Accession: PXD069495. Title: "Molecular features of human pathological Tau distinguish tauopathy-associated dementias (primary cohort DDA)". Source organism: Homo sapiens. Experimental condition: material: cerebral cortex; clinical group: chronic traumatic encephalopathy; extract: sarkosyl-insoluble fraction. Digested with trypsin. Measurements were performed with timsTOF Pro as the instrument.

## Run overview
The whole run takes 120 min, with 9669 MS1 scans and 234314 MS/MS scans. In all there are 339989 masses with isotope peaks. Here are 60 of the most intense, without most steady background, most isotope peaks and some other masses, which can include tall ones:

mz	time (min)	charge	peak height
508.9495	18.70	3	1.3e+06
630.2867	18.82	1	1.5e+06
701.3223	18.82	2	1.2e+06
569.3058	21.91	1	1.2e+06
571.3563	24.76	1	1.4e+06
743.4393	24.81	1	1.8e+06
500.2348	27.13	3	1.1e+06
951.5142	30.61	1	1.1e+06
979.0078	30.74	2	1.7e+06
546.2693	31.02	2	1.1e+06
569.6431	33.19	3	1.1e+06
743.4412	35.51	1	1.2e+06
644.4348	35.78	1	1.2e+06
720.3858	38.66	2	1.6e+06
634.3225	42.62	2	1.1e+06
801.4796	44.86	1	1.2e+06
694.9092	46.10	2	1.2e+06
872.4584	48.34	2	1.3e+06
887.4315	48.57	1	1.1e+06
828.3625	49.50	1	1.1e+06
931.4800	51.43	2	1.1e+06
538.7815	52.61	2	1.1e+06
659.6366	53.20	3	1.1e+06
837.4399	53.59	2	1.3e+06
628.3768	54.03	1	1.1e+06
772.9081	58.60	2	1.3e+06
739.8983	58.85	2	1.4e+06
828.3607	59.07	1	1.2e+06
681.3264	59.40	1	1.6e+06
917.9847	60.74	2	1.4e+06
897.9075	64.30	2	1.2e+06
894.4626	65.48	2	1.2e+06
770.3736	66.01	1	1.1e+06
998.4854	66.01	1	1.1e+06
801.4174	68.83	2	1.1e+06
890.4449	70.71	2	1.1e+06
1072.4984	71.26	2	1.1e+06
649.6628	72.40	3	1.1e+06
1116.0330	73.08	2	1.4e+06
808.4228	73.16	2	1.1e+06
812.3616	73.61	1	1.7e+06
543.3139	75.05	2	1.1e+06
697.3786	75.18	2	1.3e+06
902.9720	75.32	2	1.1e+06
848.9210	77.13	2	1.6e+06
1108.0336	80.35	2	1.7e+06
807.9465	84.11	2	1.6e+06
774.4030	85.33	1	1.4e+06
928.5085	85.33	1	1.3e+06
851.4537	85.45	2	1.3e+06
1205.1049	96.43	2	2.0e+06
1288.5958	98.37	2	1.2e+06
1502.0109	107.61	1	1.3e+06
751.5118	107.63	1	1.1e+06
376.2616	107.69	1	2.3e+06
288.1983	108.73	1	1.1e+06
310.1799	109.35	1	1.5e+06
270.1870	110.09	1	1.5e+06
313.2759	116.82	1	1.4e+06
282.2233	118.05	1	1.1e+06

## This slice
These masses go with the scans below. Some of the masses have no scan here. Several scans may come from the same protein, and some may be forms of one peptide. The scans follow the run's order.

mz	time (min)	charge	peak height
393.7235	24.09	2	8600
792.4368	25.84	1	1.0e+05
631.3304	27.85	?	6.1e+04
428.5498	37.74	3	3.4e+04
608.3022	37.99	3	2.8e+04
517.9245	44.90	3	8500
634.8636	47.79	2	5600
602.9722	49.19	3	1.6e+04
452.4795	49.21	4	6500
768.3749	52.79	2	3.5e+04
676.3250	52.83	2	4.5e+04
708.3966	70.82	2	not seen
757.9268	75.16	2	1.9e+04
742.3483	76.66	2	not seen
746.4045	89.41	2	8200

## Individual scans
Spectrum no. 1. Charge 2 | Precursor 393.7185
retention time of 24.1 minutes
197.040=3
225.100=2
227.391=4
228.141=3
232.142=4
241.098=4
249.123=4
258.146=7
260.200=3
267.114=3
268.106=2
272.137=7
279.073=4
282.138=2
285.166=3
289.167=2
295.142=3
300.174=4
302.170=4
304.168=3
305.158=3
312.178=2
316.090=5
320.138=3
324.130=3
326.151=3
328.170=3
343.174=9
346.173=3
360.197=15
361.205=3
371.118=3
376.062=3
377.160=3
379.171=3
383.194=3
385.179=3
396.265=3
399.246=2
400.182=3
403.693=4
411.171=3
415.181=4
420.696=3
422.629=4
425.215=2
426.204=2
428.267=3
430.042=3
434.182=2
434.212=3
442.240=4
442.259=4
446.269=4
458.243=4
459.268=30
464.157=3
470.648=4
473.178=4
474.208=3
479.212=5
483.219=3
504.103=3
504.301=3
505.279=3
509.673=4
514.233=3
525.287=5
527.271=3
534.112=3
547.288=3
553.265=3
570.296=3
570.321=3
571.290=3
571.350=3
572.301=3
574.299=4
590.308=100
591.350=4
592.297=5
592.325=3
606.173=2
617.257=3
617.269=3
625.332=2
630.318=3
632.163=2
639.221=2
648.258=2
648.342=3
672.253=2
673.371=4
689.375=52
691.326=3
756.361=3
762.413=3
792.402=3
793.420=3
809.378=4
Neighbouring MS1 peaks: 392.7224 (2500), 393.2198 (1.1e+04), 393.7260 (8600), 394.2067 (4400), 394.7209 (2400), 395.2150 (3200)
Peptide: PVMVAGGR (0.99)
From: Flotillin-1 (FLOT1, O75955)
Annotated peaks: 232.142 y2, 272.137 y3-NH3, 289.167 y3, 300.174 a3, 328.170 b3, 343.174 y4-NH3, 360.197 y4, 442.240 y5-NH3, 459.268 y5, 590.308 y6, 689.375 y7

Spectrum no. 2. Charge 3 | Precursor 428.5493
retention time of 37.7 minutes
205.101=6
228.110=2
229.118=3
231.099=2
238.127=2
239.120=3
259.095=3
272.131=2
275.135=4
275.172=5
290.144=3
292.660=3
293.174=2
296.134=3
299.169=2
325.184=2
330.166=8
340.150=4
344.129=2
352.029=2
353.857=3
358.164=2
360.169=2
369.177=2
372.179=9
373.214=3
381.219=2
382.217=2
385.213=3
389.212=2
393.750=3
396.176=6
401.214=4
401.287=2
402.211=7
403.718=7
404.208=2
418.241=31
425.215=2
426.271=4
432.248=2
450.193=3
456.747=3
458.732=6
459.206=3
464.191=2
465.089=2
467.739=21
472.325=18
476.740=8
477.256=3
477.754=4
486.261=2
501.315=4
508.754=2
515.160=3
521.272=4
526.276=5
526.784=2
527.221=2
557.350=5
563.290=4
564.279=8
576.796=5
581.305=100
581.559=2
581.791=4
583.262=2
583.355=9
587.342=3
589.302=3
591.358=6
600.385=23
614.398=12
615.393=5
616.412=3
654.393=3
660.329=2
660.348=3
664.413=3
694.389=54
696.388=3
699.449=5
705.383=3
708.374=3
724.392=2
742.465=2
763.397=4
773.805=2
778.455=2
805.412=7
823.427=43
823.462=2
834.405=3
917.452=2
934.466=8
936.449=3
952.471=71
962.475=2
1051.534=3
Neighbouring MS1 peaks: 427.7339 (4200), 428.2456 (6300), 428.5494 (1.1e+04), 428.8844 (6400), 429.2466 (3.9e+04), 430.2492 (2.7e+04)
Peptide: MTVEEIYKDR (0.99)
From: Flotillin-1 (FLOT1, O75955)
Annotated peaks: 205.101 a2, 229.118 int(VE), 272.131 y2-H2O, 290.144 y2, 330.166 int(TVE), 372.179 int(EEI), 401.214 y3-NH3, 418.241 y3, 459.206 int(TVEE), 467.739 y7-H2O++, 476.740 y7++, 526.276 y8++, 563.290 y4-H2O, 564.279 y4-NH3, 576.796 y9++, 581.305 y4, 694.389 y5, 805.412 y6-H2O, 823.427 y6, 934.466 y7-H2O, 952.471 y7, 1051.534 y8

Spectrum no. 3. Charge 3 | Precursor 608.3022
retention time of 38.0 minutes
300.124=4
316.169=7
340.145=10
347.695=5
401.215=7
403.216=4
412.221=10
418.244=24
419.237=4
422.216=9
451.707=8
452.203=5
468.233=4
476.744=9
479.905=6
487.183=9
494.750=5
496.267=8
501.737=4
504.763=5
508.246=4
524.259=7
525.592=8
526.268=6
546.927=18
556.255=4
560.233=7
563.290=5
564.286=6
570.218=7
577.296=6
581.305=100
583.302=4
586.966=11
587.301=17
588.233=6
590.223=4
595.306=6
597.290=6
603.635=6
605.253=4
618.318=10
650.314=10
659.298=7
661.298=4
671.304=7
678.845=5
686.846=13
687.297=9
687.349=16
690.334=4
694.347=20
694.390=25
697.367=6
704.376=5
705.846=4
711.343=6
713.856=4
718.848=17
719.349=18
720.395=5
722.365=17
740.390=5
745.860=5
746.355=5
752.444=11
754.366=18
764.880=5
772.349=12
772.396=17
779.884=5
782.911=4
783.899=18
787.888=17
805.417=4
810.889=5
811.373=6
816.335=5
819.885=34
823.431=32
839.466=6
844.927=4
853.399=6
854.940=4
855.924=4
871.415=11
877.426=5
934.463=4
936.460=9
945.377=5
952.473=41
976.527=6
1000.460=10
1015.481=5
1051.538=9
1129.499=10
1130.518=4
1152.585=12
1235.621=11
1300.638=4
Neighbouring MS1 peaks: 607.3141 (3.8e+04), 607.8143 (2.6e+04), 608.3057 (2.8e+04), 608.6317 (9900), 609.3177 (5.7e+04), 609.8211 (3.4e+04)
Against scan 2, the neutral mass is about 539.26 Da heavier. The peaks in common include scan 2's y3, y4, y5, y6, y7, y7++, y8 and y8++.
Peptide: AIMAHM[Oxidation]TVEEIYKDR (0.99)
From: Flotillin-1 (FLOT1, O75955)
Annotated peaks: 316.169 b3, 340.145 int(MAH), 347.695 y5++, 401.215 y3-NH3, 403.216 y6-H2O++, 412.221 y6++, 418.244 y3, 468.233 y7-NH3++, 476.744 y7++, 487.183 int(MAHM[Oxidation]), 496.267 a5, 524.259 b5, 526.268 y8++, 546.927 y13+++, 556.255 b10-H2O++, 563.290 y4-H2O, 564.286 y4-NH3, 581.305 y4, 586.966 parent-CH4SO+++, 587.301 parent-CH4SO+++ iso1, 618.318 y10-CH4SO++, 650.314 y10++, 671.304 b6, 686.846 y11-CH4SO++, 687.349 y11-CH4SO++ iso1, 694.390 y5, 718.848 y11++, 719.349 y11++ iso1, 722.365 y12-CH4SO++, 745.860 y12-NH3++, 746.355 y12-NH3++ iso1, 754.366 y12++, 772.349 b7, 787.888 y13-CH4SO++, 805.417 y6-H2O, 810.889 y13-H2O++, 811.373 y13-NH3++, 819.885 y13++, 823.431 y6, 853.399 b8-H2O, 871.415 b8, 934.463 y7-H2O, 936.460 b9-CH4SO, 952.473 y7, 1000.460 b9, 1051.538 y8, 1129.499 b10, 1152.585 y9, 1235.621 y10-CH4SO

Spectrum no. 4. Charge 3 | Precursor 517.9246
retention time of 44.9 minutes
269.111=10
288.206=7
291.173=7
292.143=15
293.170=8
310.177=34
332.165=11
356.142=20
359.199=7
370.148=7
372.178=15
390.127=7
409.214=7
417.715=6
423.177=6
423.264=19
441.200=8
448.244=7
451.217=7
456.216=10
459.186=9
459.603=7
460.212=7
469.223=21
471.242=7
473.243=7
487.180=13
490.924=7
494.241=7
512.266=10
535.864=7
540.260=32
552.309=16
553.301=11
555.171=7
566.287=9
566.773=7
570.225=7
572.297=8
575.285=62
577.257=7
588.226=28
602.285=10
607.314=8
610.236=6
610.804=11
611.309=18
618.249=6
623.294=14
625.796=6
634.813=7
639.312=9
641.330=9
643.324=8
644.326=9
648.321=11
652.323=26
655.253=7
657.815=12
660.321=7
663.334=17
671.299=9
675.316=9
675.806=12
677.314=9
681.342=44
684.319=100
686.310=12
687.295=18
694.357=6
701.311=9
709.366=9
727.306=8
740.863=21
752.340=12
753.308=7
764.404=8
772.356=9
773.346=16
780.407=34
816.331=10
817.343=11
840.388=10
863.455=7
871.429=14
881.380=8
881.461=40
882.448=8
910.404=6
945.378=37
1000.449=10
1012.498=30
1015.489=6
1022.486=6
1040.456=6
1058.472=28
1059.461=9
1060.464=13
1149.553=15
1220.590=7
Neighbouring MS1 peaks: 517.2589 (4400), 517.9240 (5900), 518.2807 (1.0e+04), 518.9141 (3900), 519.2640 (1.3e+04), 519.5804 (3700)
Relative to scan 3, the neutral mass is about 271.13 Da lighter. Shared peaks include that scan's b6, b7, b8 and b9. Shifted by that mass: that scan's y4 to 310.177 (y2 here), y5 to 423.264 (y3 here), y6 to 552.309 (y4 here), y7 to 681.342 (y5 here), y8 to 780.407 (y6 here).
Peptide: AIM[Oxidation]AHMTVEEIYK (0.99)
From: Flotillin-1 (FLOT1, O75955)
Annotated peaks: 310.177 y2, 332.165 b3, 372.178 int(EEI), 423.264 y3, 469.223 int(IM[Oxidation]AH), 471.242 int(VEEI), 487.180 int(M[Oxidation]AHM), 494.241 y12+++, 512.266 a5, 540.260 b5, 552.309 y4, 566.287 y9-H2O++, 566.773 y9-NH3++, 575.285 y9++, 602.285 y10-NH3++, 610.804 y10++, 652.323 y11-CH4SO++, 663.334 y5-H2O, 671.299 b6, 675.316 y11-H2O++, 675.806 y11-NH3++, 681.342 y5, 684.319 y11++, 740.863 y12++, 772.356 b7, 780.407 y6, 863.455 y7-H2O, 871.429 b8, 881.461 y7, 1000.449 b9, 1012.498 y8, 1149.553 y9, 1220.590 y10

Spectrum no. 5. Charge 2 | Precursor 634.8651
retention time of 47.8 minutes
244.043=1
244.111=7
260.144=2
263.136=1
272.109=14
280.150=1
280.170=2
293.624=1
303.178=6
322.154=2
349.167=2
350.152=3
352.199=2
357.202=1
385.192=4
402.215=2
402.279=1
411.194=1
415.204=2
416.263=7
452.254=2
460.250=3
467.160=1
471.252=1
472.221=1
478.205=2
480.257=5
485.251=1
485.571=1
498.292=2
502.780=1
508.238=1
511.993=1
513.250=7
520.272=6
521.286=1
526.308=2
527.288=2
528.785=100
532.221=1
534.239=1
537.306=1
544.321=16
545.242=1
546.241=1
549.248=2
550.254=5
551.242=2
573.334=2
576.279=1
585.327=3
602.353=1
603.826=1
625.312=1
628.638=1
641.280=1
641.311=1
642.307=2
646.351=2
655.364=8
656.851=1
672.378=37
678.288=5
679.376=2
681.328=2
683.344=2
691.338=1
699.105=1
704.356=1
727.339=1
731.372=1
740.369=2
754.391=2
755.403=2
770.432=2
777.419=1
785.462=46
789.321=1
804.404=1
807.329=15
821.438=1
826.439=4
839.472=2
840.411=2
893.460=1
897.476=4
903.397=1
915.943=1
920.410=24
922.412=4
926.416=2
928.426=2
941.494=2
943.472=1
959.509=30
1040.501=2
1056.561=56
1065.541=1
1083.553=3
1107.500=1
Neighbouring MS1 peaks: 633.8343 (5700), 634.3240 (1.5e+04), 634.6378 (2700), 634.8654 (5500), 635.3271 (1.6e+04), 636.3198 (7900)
Peptide: VLPC[Propionamide]IQQIQR (0.99)
From: Flotillin-1 (FLOT1, O75955)
Annotated peaks: 244.111 int(PC[Propionamide]-CO), 272.109 int(PC[Propionamide]), 303.178 y2, 385.192 int(LPC[Propionamide]), 416.263 y3, 480.257 y7++, 513.250 int(PC[Propionamide]IQ), 520.272 y8-NH3++, 526.308 y4-H2O, 527.288 y4-NH3, 528.785 y8++, 544.321 y4, 585.327 y9++, 641.311 int(PC[Propionamide]IQQ), 672.378 y5, 754.391 int(PC[Propionamide]IQQI), 785.462 y6, 959.509 y7, 1056.561 y8

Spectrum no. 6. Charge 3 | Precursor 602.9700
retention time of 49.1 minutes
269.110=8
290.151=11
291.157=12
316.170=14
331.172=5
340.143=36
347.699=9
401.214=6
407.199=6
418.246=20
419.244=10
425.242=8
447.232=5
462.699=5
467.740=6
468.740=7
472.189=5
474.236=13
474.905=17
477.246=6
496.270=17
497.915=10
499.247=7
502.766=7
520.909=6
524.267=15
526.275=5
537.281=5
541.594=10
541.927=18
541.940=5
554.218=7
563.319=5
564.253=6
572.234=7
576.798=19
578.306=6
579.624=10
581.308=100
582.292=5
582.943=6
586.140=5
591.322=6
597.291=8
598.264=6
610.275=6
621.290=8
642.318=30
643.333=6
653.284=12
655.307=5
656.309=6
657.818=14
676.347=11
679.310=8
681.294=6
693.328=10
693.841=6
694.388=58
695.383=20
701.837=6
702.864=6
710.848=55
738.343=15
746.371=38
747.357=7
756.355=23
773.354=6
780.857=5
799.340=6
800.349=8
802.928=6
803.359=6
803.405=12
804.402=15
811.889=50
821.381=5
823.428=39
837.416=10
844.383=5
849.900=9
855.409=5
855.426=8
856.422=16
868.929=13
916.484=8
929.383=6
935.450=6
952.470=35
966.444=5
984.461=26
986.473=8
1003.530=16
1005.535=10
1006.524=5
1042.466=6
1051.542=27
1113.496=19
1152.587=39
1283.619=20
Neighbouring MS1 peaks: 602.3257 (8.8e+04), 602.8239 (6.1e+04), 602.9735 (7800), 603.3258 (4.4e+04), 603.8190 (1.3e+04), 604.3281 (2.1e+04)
Relative to scan 3, this peptide measures about 16.00 Da lighter. Shared peaks include scan 3's y4, y5, y5++, y6, y7, y8, y8++ and y9. Moved by the same mass: that scan's b6 to 655.307, b7 to 756.355, b8 to 855.426, b9 to 984.461, b10 to 1113.496.
Peptide: AIMAHMTVEEIYKDR (0.99)
From: Flotillin-1 (FLOT1, O75955)
Annotated peaks: 290.151 y2, 291.157 y4++, 316.170 b3, 340.143 int(MAH), 347.699 y5++, 401.214 y3-NH3, 418.246 y3, 467.740 y7-H2O++, 496.270 a5, 497.915 y12+++, 524.267 b5, 526.275 y8++, 541.594 y13+++, 541.927 y13+++ iso1, 576.798 y9++, 581.308 y4, 597.291 parent-NH3+++, 642.318 y10++, 655.307 b6, 694.388 y5, 701.837 y11-H2O++, 710.848 y11++, 738.343 b7-H2O, 746.371 y12++, 756.355 b7, 811.889 y13++, 823.428 y6, 837.416 b8-H2O, 855.426 b8, 935.450 y7-NH3, 952.470 y7, 966.444 b9-H2O, 984.461 b9, 1051.542 y8, 1113.496 b10, 1152.587 y9, 1283.619 y10

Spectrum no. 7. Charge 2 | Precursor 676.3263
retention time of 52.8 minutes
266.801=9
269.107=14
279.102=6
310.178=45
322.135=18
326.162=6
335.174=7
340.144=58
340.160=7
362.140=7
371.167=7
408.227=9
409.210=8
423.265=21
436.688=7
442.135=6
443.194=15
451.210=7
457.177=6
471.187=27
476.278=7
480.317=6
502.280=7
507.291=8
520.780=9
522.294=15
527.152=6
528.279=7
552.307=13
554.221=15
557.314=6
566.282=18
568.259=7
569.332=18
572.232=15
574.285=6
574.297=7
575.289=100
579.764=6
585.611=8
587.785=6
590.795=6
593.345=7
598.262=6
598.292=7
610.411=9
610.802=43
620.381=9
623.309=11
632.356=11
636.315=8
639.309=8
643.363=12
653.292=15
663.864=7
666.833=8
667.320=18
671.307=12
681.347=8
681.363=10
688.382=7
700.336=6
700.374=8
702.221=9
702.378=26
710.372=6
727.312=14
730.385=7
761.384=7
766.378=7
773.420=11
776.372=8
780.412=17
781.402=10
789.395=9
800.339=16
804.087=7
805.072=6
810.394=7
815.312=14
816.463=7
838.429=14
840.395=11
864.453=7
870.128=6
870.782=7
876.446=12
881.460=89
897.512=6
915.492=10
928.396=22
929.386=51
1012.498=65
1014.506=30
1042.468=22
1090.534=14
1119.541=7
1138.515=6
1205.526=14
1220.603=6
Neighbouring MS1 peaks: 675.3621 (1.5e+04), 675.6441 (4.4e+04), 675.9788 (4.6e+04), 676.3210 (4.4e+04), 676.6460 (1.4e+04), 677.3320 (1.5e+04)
Compared with scan 4, this peptide measures about 200.11 Da lighter. Shared peaks include that scan's y4, y5, y6, y7, y8, y9++, y10 and y10++. Shifted by that mass: that scan's b5 to 340.144 (b3 here), b6 to 471.187 (b4 here), b7 to 572.232 (b5 here), b8 to 671.307 (b6 here), b9 to 800.339 (b7 here).
Peptide: MAHMTVEEIYK (0.99)
From: Flotillin-1 (FLOT1, O75955)
Annotated peaks: 269.107 int(HM), 310.178 y2, 322.135 b3-H2O, 340.144 b3, 423.265 y3, 471.187 b4, 552.307 y4, 554.221 b5-H2O, 566.282 y9-H2O++, 572.232 b5, 575.289 y9++, 610.802 y10++, 653.292 b6-H2O, 667.320 parent-H2O++, 671.307 b6, 681.347 y5, 780.412 y6, 800.339 b7, 881.460 y7, 929.386 b8, 1012.498 y8, 1042.468 b9, 1205.526 b10, 1220.603 y10

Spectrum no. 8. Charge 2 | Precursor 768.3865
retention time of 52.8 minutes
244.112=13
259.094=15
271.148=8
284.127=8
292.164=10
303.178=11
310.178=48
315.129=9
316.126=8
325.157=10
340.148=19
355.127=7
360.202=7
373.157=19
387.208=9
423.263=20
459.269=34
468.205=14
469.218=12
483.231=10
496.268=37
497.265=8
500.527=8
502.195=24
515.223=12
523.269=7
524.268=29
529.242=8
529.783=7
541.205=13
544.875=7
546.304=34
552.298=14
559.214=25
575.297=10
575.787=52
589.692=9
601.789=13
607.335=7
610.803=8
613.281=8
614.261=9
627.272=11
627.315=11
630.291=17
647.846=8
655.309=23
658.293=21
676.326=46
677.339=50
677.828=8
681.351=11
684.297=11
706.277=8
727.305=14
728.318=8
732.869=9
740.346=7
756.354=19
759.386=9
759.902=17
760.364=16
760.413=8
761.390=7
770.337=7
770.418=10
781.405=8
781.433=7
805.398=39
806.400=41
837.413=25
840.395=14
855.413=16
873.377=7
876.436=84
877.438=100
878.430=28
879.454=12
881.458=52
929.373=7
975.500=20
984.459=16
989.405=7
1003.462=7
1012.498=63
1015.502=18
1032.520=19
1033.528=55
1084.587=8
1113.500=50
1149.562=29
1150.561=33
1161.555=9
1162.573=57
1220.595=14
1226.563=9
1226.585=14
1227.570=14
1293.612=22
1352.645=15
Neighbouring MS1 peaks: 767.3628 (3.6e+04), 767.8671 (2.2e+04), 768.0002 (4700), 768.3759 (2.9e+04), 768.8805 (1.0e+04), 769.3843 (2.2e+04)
Against scan 4, this peptide measures about 15.99 Da lighter. Shared peaks include that scan's y3, y4, y5, y7, y8, y9, y10 and y10++. Shifted by that mass, divided by the ion's charge: scan 4's b5 to 524.268, b6 to 655.309, b7 to 756.354, b9 to 984.459, y11++ to 676.326.
Peptide: AIMAHMTVEEIYK (0.99)
From: Flotillin-1 (FLOT1, O75955)
Annotated peaks: 292.164 y2-H2O, 310.178 y2, 387.208 b4, 423.263 y3, 496.268 a5, 524.268 b5, 552.298 y4, 601.789 y10-H2O++, 610.803 y10++, 627.315 a6, 655.309 b6, 676.326 y11++, 681.351 y5, 732.869 y12++, 756.354 b7, 759.386 parent-H2O++, 837.413 b8-H2O, 855.413 b8, 881.458 y7, 984.459 b9, 1012.498 y8, 1113.500 b10, 1149.562 y9, 1150.561 y9 iso1, 1220.595 y10, 1226.585 b11
Probable co-eluting peptide: GWEEGVAQMSVGQR, 2+, precursor 767.36. Ions: 303.178 y2, 459.269 y4, 502.195 b4, 559.214 b5, 677.339 y6, 805.398 y7, 876.436 y8, 975.500 y9, 1032.520 y10

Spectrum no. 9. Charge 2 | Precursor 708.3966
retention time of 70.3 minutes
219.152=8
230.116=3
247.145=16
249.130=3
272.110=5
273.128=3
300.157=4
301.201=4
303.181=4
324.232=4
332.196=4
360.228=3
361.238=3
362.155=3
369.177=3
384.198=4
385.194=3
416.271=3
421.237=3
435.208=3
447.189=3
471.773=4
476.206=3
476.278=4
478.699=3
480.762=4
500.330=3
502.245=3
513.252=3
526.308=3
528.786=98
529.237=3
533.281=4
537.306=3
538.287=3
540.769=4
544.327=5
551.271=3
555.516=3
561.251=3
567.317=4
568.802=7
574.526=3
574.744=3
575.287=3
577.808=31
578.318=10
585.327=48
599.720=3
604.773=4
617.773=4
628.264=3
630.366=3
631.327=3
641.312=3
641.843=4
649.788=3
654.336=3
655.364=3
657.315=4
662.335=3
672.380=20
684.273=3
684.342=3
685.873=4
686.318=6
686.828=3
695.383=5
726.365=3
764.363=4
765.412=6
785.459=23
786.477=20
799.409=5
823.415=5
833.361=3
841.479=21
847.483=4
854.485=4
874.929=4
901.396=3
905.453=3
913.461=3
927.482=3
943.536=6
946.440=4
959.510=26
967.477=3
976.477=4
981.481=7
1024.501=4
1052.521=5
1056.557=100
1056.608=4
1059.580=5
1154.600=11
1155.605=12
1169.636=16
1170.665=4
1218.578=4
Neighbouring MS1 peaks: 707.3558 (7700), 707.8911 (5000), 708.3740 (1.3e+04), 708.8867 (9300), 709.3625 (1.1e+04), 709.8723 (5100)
Against scan 5, the neutral mass is about 147.06 Da heavier. Shared peaks include scan 5's y2, y4, y5, y6, y7, y8, y8++ and y9++.
Peptide: FVLPC[Propionamide]IQQIQR (0.99)
From: Flotillin-1 (FLOT1, O75955)
Annotated peaks: 219.152 a2, 247.145 b2, 303.181 y2, 360.228 b3, 385.194 int(LPC[Propionamide]), 513.252 int(PC[Propionamide]IQ), 526.308 y4-H2O, 528.786 y8++, 544.327 y4, 585.327 y9++, 631.327 b5, 641.312 int(PC[Propionamide]IQQ), 655.364 y5-NH3, 672.380 y5, 785.459 y6, 959.510 y7, 1056.557 y8, 1169.636 y9

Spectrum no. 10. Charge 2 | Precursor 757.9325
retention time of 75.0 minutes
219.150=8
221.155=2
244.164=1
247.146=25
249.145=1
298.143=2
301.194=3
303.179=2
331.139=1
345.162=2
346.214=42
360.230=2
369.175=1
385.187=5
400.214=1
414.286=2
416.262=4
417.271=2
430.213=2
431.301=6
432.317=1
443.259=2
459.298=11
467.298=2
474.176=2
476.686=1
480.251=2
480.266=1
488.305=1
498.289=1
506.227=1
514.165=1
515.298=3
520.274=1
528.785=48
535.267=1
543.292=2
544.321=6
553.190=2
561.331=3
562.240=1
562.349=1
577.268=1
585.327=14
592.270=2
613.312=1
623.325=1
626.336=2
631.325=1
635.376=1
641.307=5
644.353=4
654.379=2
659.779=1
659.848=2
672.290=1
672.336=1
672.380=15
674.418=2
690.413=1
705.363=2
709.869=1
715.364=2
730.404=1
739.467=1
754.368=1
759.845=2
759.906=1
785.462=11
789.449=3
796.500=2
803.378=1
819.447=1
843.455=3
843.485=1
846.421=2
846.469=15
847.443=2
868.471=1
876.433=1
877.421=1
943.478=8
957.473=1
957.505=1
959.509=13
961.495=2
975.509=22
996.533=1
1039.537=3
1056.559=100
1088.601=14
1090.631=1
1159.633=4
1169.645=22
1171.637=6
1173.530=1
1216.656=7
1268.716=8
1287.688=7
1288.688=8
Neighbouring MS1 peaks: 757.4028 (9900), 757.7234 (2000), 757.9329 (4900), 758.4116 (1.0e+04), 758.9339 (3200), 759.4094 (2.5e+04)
Compared with scan 9, the neutral mass is about 99.07 Da heavier. The peaks in common include that scan's y4, y5, y6, y7, y8, y8++, y9 and y9++. Moved by the same mass: scan 9's b2 to 346.214 (b3 here), b3 to 459.298 (b4 here), b5 to 730.404 (b6 here).
Peptide: VFVLPC[Propionamide]IQQIQR (0.99)
From: Flotillin-1 (FLOT1, O75955)
Annotated peaks: 219.150 a2, 247.146 b2, 303.179 y2, 346.214 b3, 360.230 int(FVL), 416.262 y3, 431.301 a4, 459.298 b4, 480.266 y7++, 520.274 y8-NH3++, 528.785 y8++, 544.321 y4, 585.327 y9++, 641.307 int(PC[Propionamide]IQQ), 672.380 y5, 730.404 b6, 785.462 y6, 843.485 b7, 959.509 y7, 1039.537 y8-NH3, 1056.559 y8, 1169.645 y9, 1268.716 y10

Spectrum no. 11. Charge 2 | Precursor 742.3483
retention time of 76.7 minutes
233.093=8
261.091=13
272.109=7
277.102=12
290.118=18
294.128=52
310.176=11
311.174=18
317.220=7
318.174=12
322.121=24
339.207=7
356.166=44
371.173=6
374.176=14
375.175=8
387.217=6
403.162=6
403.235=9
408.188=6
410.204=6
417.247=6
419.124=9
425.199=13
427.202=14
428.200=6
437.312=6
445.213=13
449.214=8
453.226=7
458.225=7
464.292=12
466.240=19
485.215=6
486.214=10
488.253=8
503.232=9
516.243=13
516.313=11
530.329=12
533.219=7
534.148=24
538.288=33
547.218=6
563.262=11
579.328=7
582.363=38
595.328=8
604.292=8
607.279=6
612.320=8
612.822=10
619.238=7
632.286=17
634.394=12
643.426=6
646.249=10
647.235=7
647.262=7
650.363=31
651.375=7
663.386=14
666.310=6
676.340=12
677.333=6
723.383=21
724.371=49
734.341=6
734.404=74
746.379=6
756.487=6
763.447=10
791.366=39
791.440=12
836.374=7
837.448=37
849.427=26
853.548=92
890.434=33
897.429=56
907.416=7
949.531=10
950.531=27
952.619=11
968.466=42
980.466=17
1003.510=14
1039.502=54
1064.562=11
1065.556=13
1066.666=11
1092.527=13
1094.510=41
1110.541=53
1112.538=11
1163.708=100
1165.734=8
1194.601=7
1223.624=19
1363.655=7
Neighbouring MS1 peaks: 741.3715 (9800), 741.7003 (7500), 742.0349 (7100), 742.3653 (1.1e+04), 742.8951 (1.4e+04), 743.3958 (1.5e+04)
Peptide: EMLAAAC[Propionamide]QMFLGK (0.90)
From: Flotillin-1 (FLOT1, O75955)
Annotated peaks: 233.093 a2, 261.091 b2, 317.220 y3, 356.166 b3-H2O, 374.176 b3, 427.202 b4-H2O, 445.213 b4, 449.214 y7++, 464.292 y4, 488.253 a5, 516.243 b5, 595.328 y5, 612.320 y11++, 612.822 y11++ iso1, 723.383 y6, 897.429 y7, 968.466 y8, 1039.502 y9, 1110.541 y10, 1223.624 y11

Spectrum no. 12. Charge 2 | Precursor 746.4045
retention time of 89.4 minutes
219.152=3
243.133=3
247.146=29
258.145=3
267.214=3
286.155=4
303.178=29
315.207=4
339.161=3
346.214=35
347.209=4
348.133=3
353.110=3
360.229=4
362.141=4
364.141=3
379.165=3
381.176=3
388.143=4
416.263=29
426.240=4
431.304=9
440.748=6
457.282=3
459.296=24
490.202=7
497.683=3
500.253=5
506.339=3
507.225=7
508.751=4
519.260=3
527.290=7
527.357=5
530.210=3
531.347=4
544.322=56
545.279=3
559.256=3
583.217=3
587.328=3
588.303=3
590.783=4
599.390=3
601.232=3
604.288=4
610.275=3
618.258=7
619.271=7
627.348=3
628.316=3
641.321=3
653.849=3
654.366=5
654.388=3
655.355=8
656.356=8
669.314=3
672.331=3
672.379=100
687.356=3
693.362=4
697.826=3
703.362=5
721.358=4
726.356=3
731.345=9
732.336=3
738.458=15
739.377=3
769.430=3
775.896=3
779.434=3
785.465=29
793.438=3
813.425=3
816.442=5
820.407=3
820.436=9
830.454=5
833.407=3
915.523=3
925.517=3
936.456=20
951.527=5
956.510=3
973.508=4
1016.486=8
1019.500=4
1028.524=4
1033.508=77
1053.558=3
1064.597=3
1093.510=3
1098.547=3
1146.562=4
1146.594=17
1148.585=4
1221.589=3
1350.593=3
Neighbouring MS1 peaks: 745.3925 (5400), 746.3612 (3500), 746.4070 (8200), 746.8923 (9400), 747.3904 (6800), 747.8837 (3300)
Relative to scan 10, the neutral mass is about 23.06 Da lighter. Recurring here: scan 10's b2, b3, b4, y2, y3, y4, y5 and y6. Moved by the same mass: that scan's b7 to 820.436, y7 to 936.456, y8 to 1033.508, y9 to 1146.594.
Peptide: VFVLPC[Trioxidation]IQQIQR (0.90)
From: Flotillin-1 (FLOT1, O75955)
Annotated peaks: 219.152 a2, 247.146 b2, 286.155 y2-NH3, 303.178 y2, 346.214 b3, 360.229 int(FVL), 362.141 int(LPC[Trioxidation]), 416.263 y3, 431.304 a4, 457.282 int(FVLP), 459.296 b4, 508.751 y8-NH3++, 527.290 y4-NH3, 544.322 y4, 618.258 int(PC[Trioxidation]IQQ), 655.355 y5-NH3, 672.379 y5, 731.345 int(PC[Trioxidation]IQQI), 785.465 y6, 820.436 b7, 936.456 y7, 1016.486 y8-NH3, 1033.508 y8, 1146.594 y9

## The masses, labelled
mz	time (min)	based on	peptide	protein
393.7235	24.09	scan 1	PVMVAGGR	FLOT1
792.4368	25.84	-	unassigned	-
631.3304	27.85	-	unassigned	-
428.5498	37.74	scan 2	MTVEEIYKDR	FLOT1
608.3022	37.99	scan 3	AIMAHM[Oxidation]TVEEIYKDR	FLOT1
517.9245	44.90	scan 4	AIM[Oxidation]AHMTVEEIYK	FLOT1
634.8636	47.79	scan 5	VLPC[Propionamide]IQQIQR	FLOT1
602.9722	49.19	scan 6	AIMAHMTVEEIYKDR	FLOT1
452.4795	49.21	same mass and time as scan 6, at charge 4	AIMAHMTVEEIYKDR	FLOT1
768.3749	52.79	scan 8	AIMAHMTVEEIYK	FLOT1
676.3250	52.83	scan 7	MAHMTVEEIYK	FLOT1
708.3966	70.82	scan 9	FVLPC[Propionamide]IQQIQR	FLOT1
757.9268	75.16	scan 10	VFVLPC[Propionamide]IQQIQR	FLOT1
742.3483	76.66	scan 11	EMLAAAC[Propionamide]QMFLGK	FLOT1
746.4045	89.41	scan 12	VFVLPC[Trioxidation]IQQIQR	FLOT1

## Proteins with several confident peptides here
- Scans 1, 2, 3, 4, 5, 6, 7, 8, 9, 10, 11 and 12: 9 peptides of Flotillin-1 (FLOT1, O75955). These scans cover residues 21-40, 79-91 and 110-124 of its 427 residues.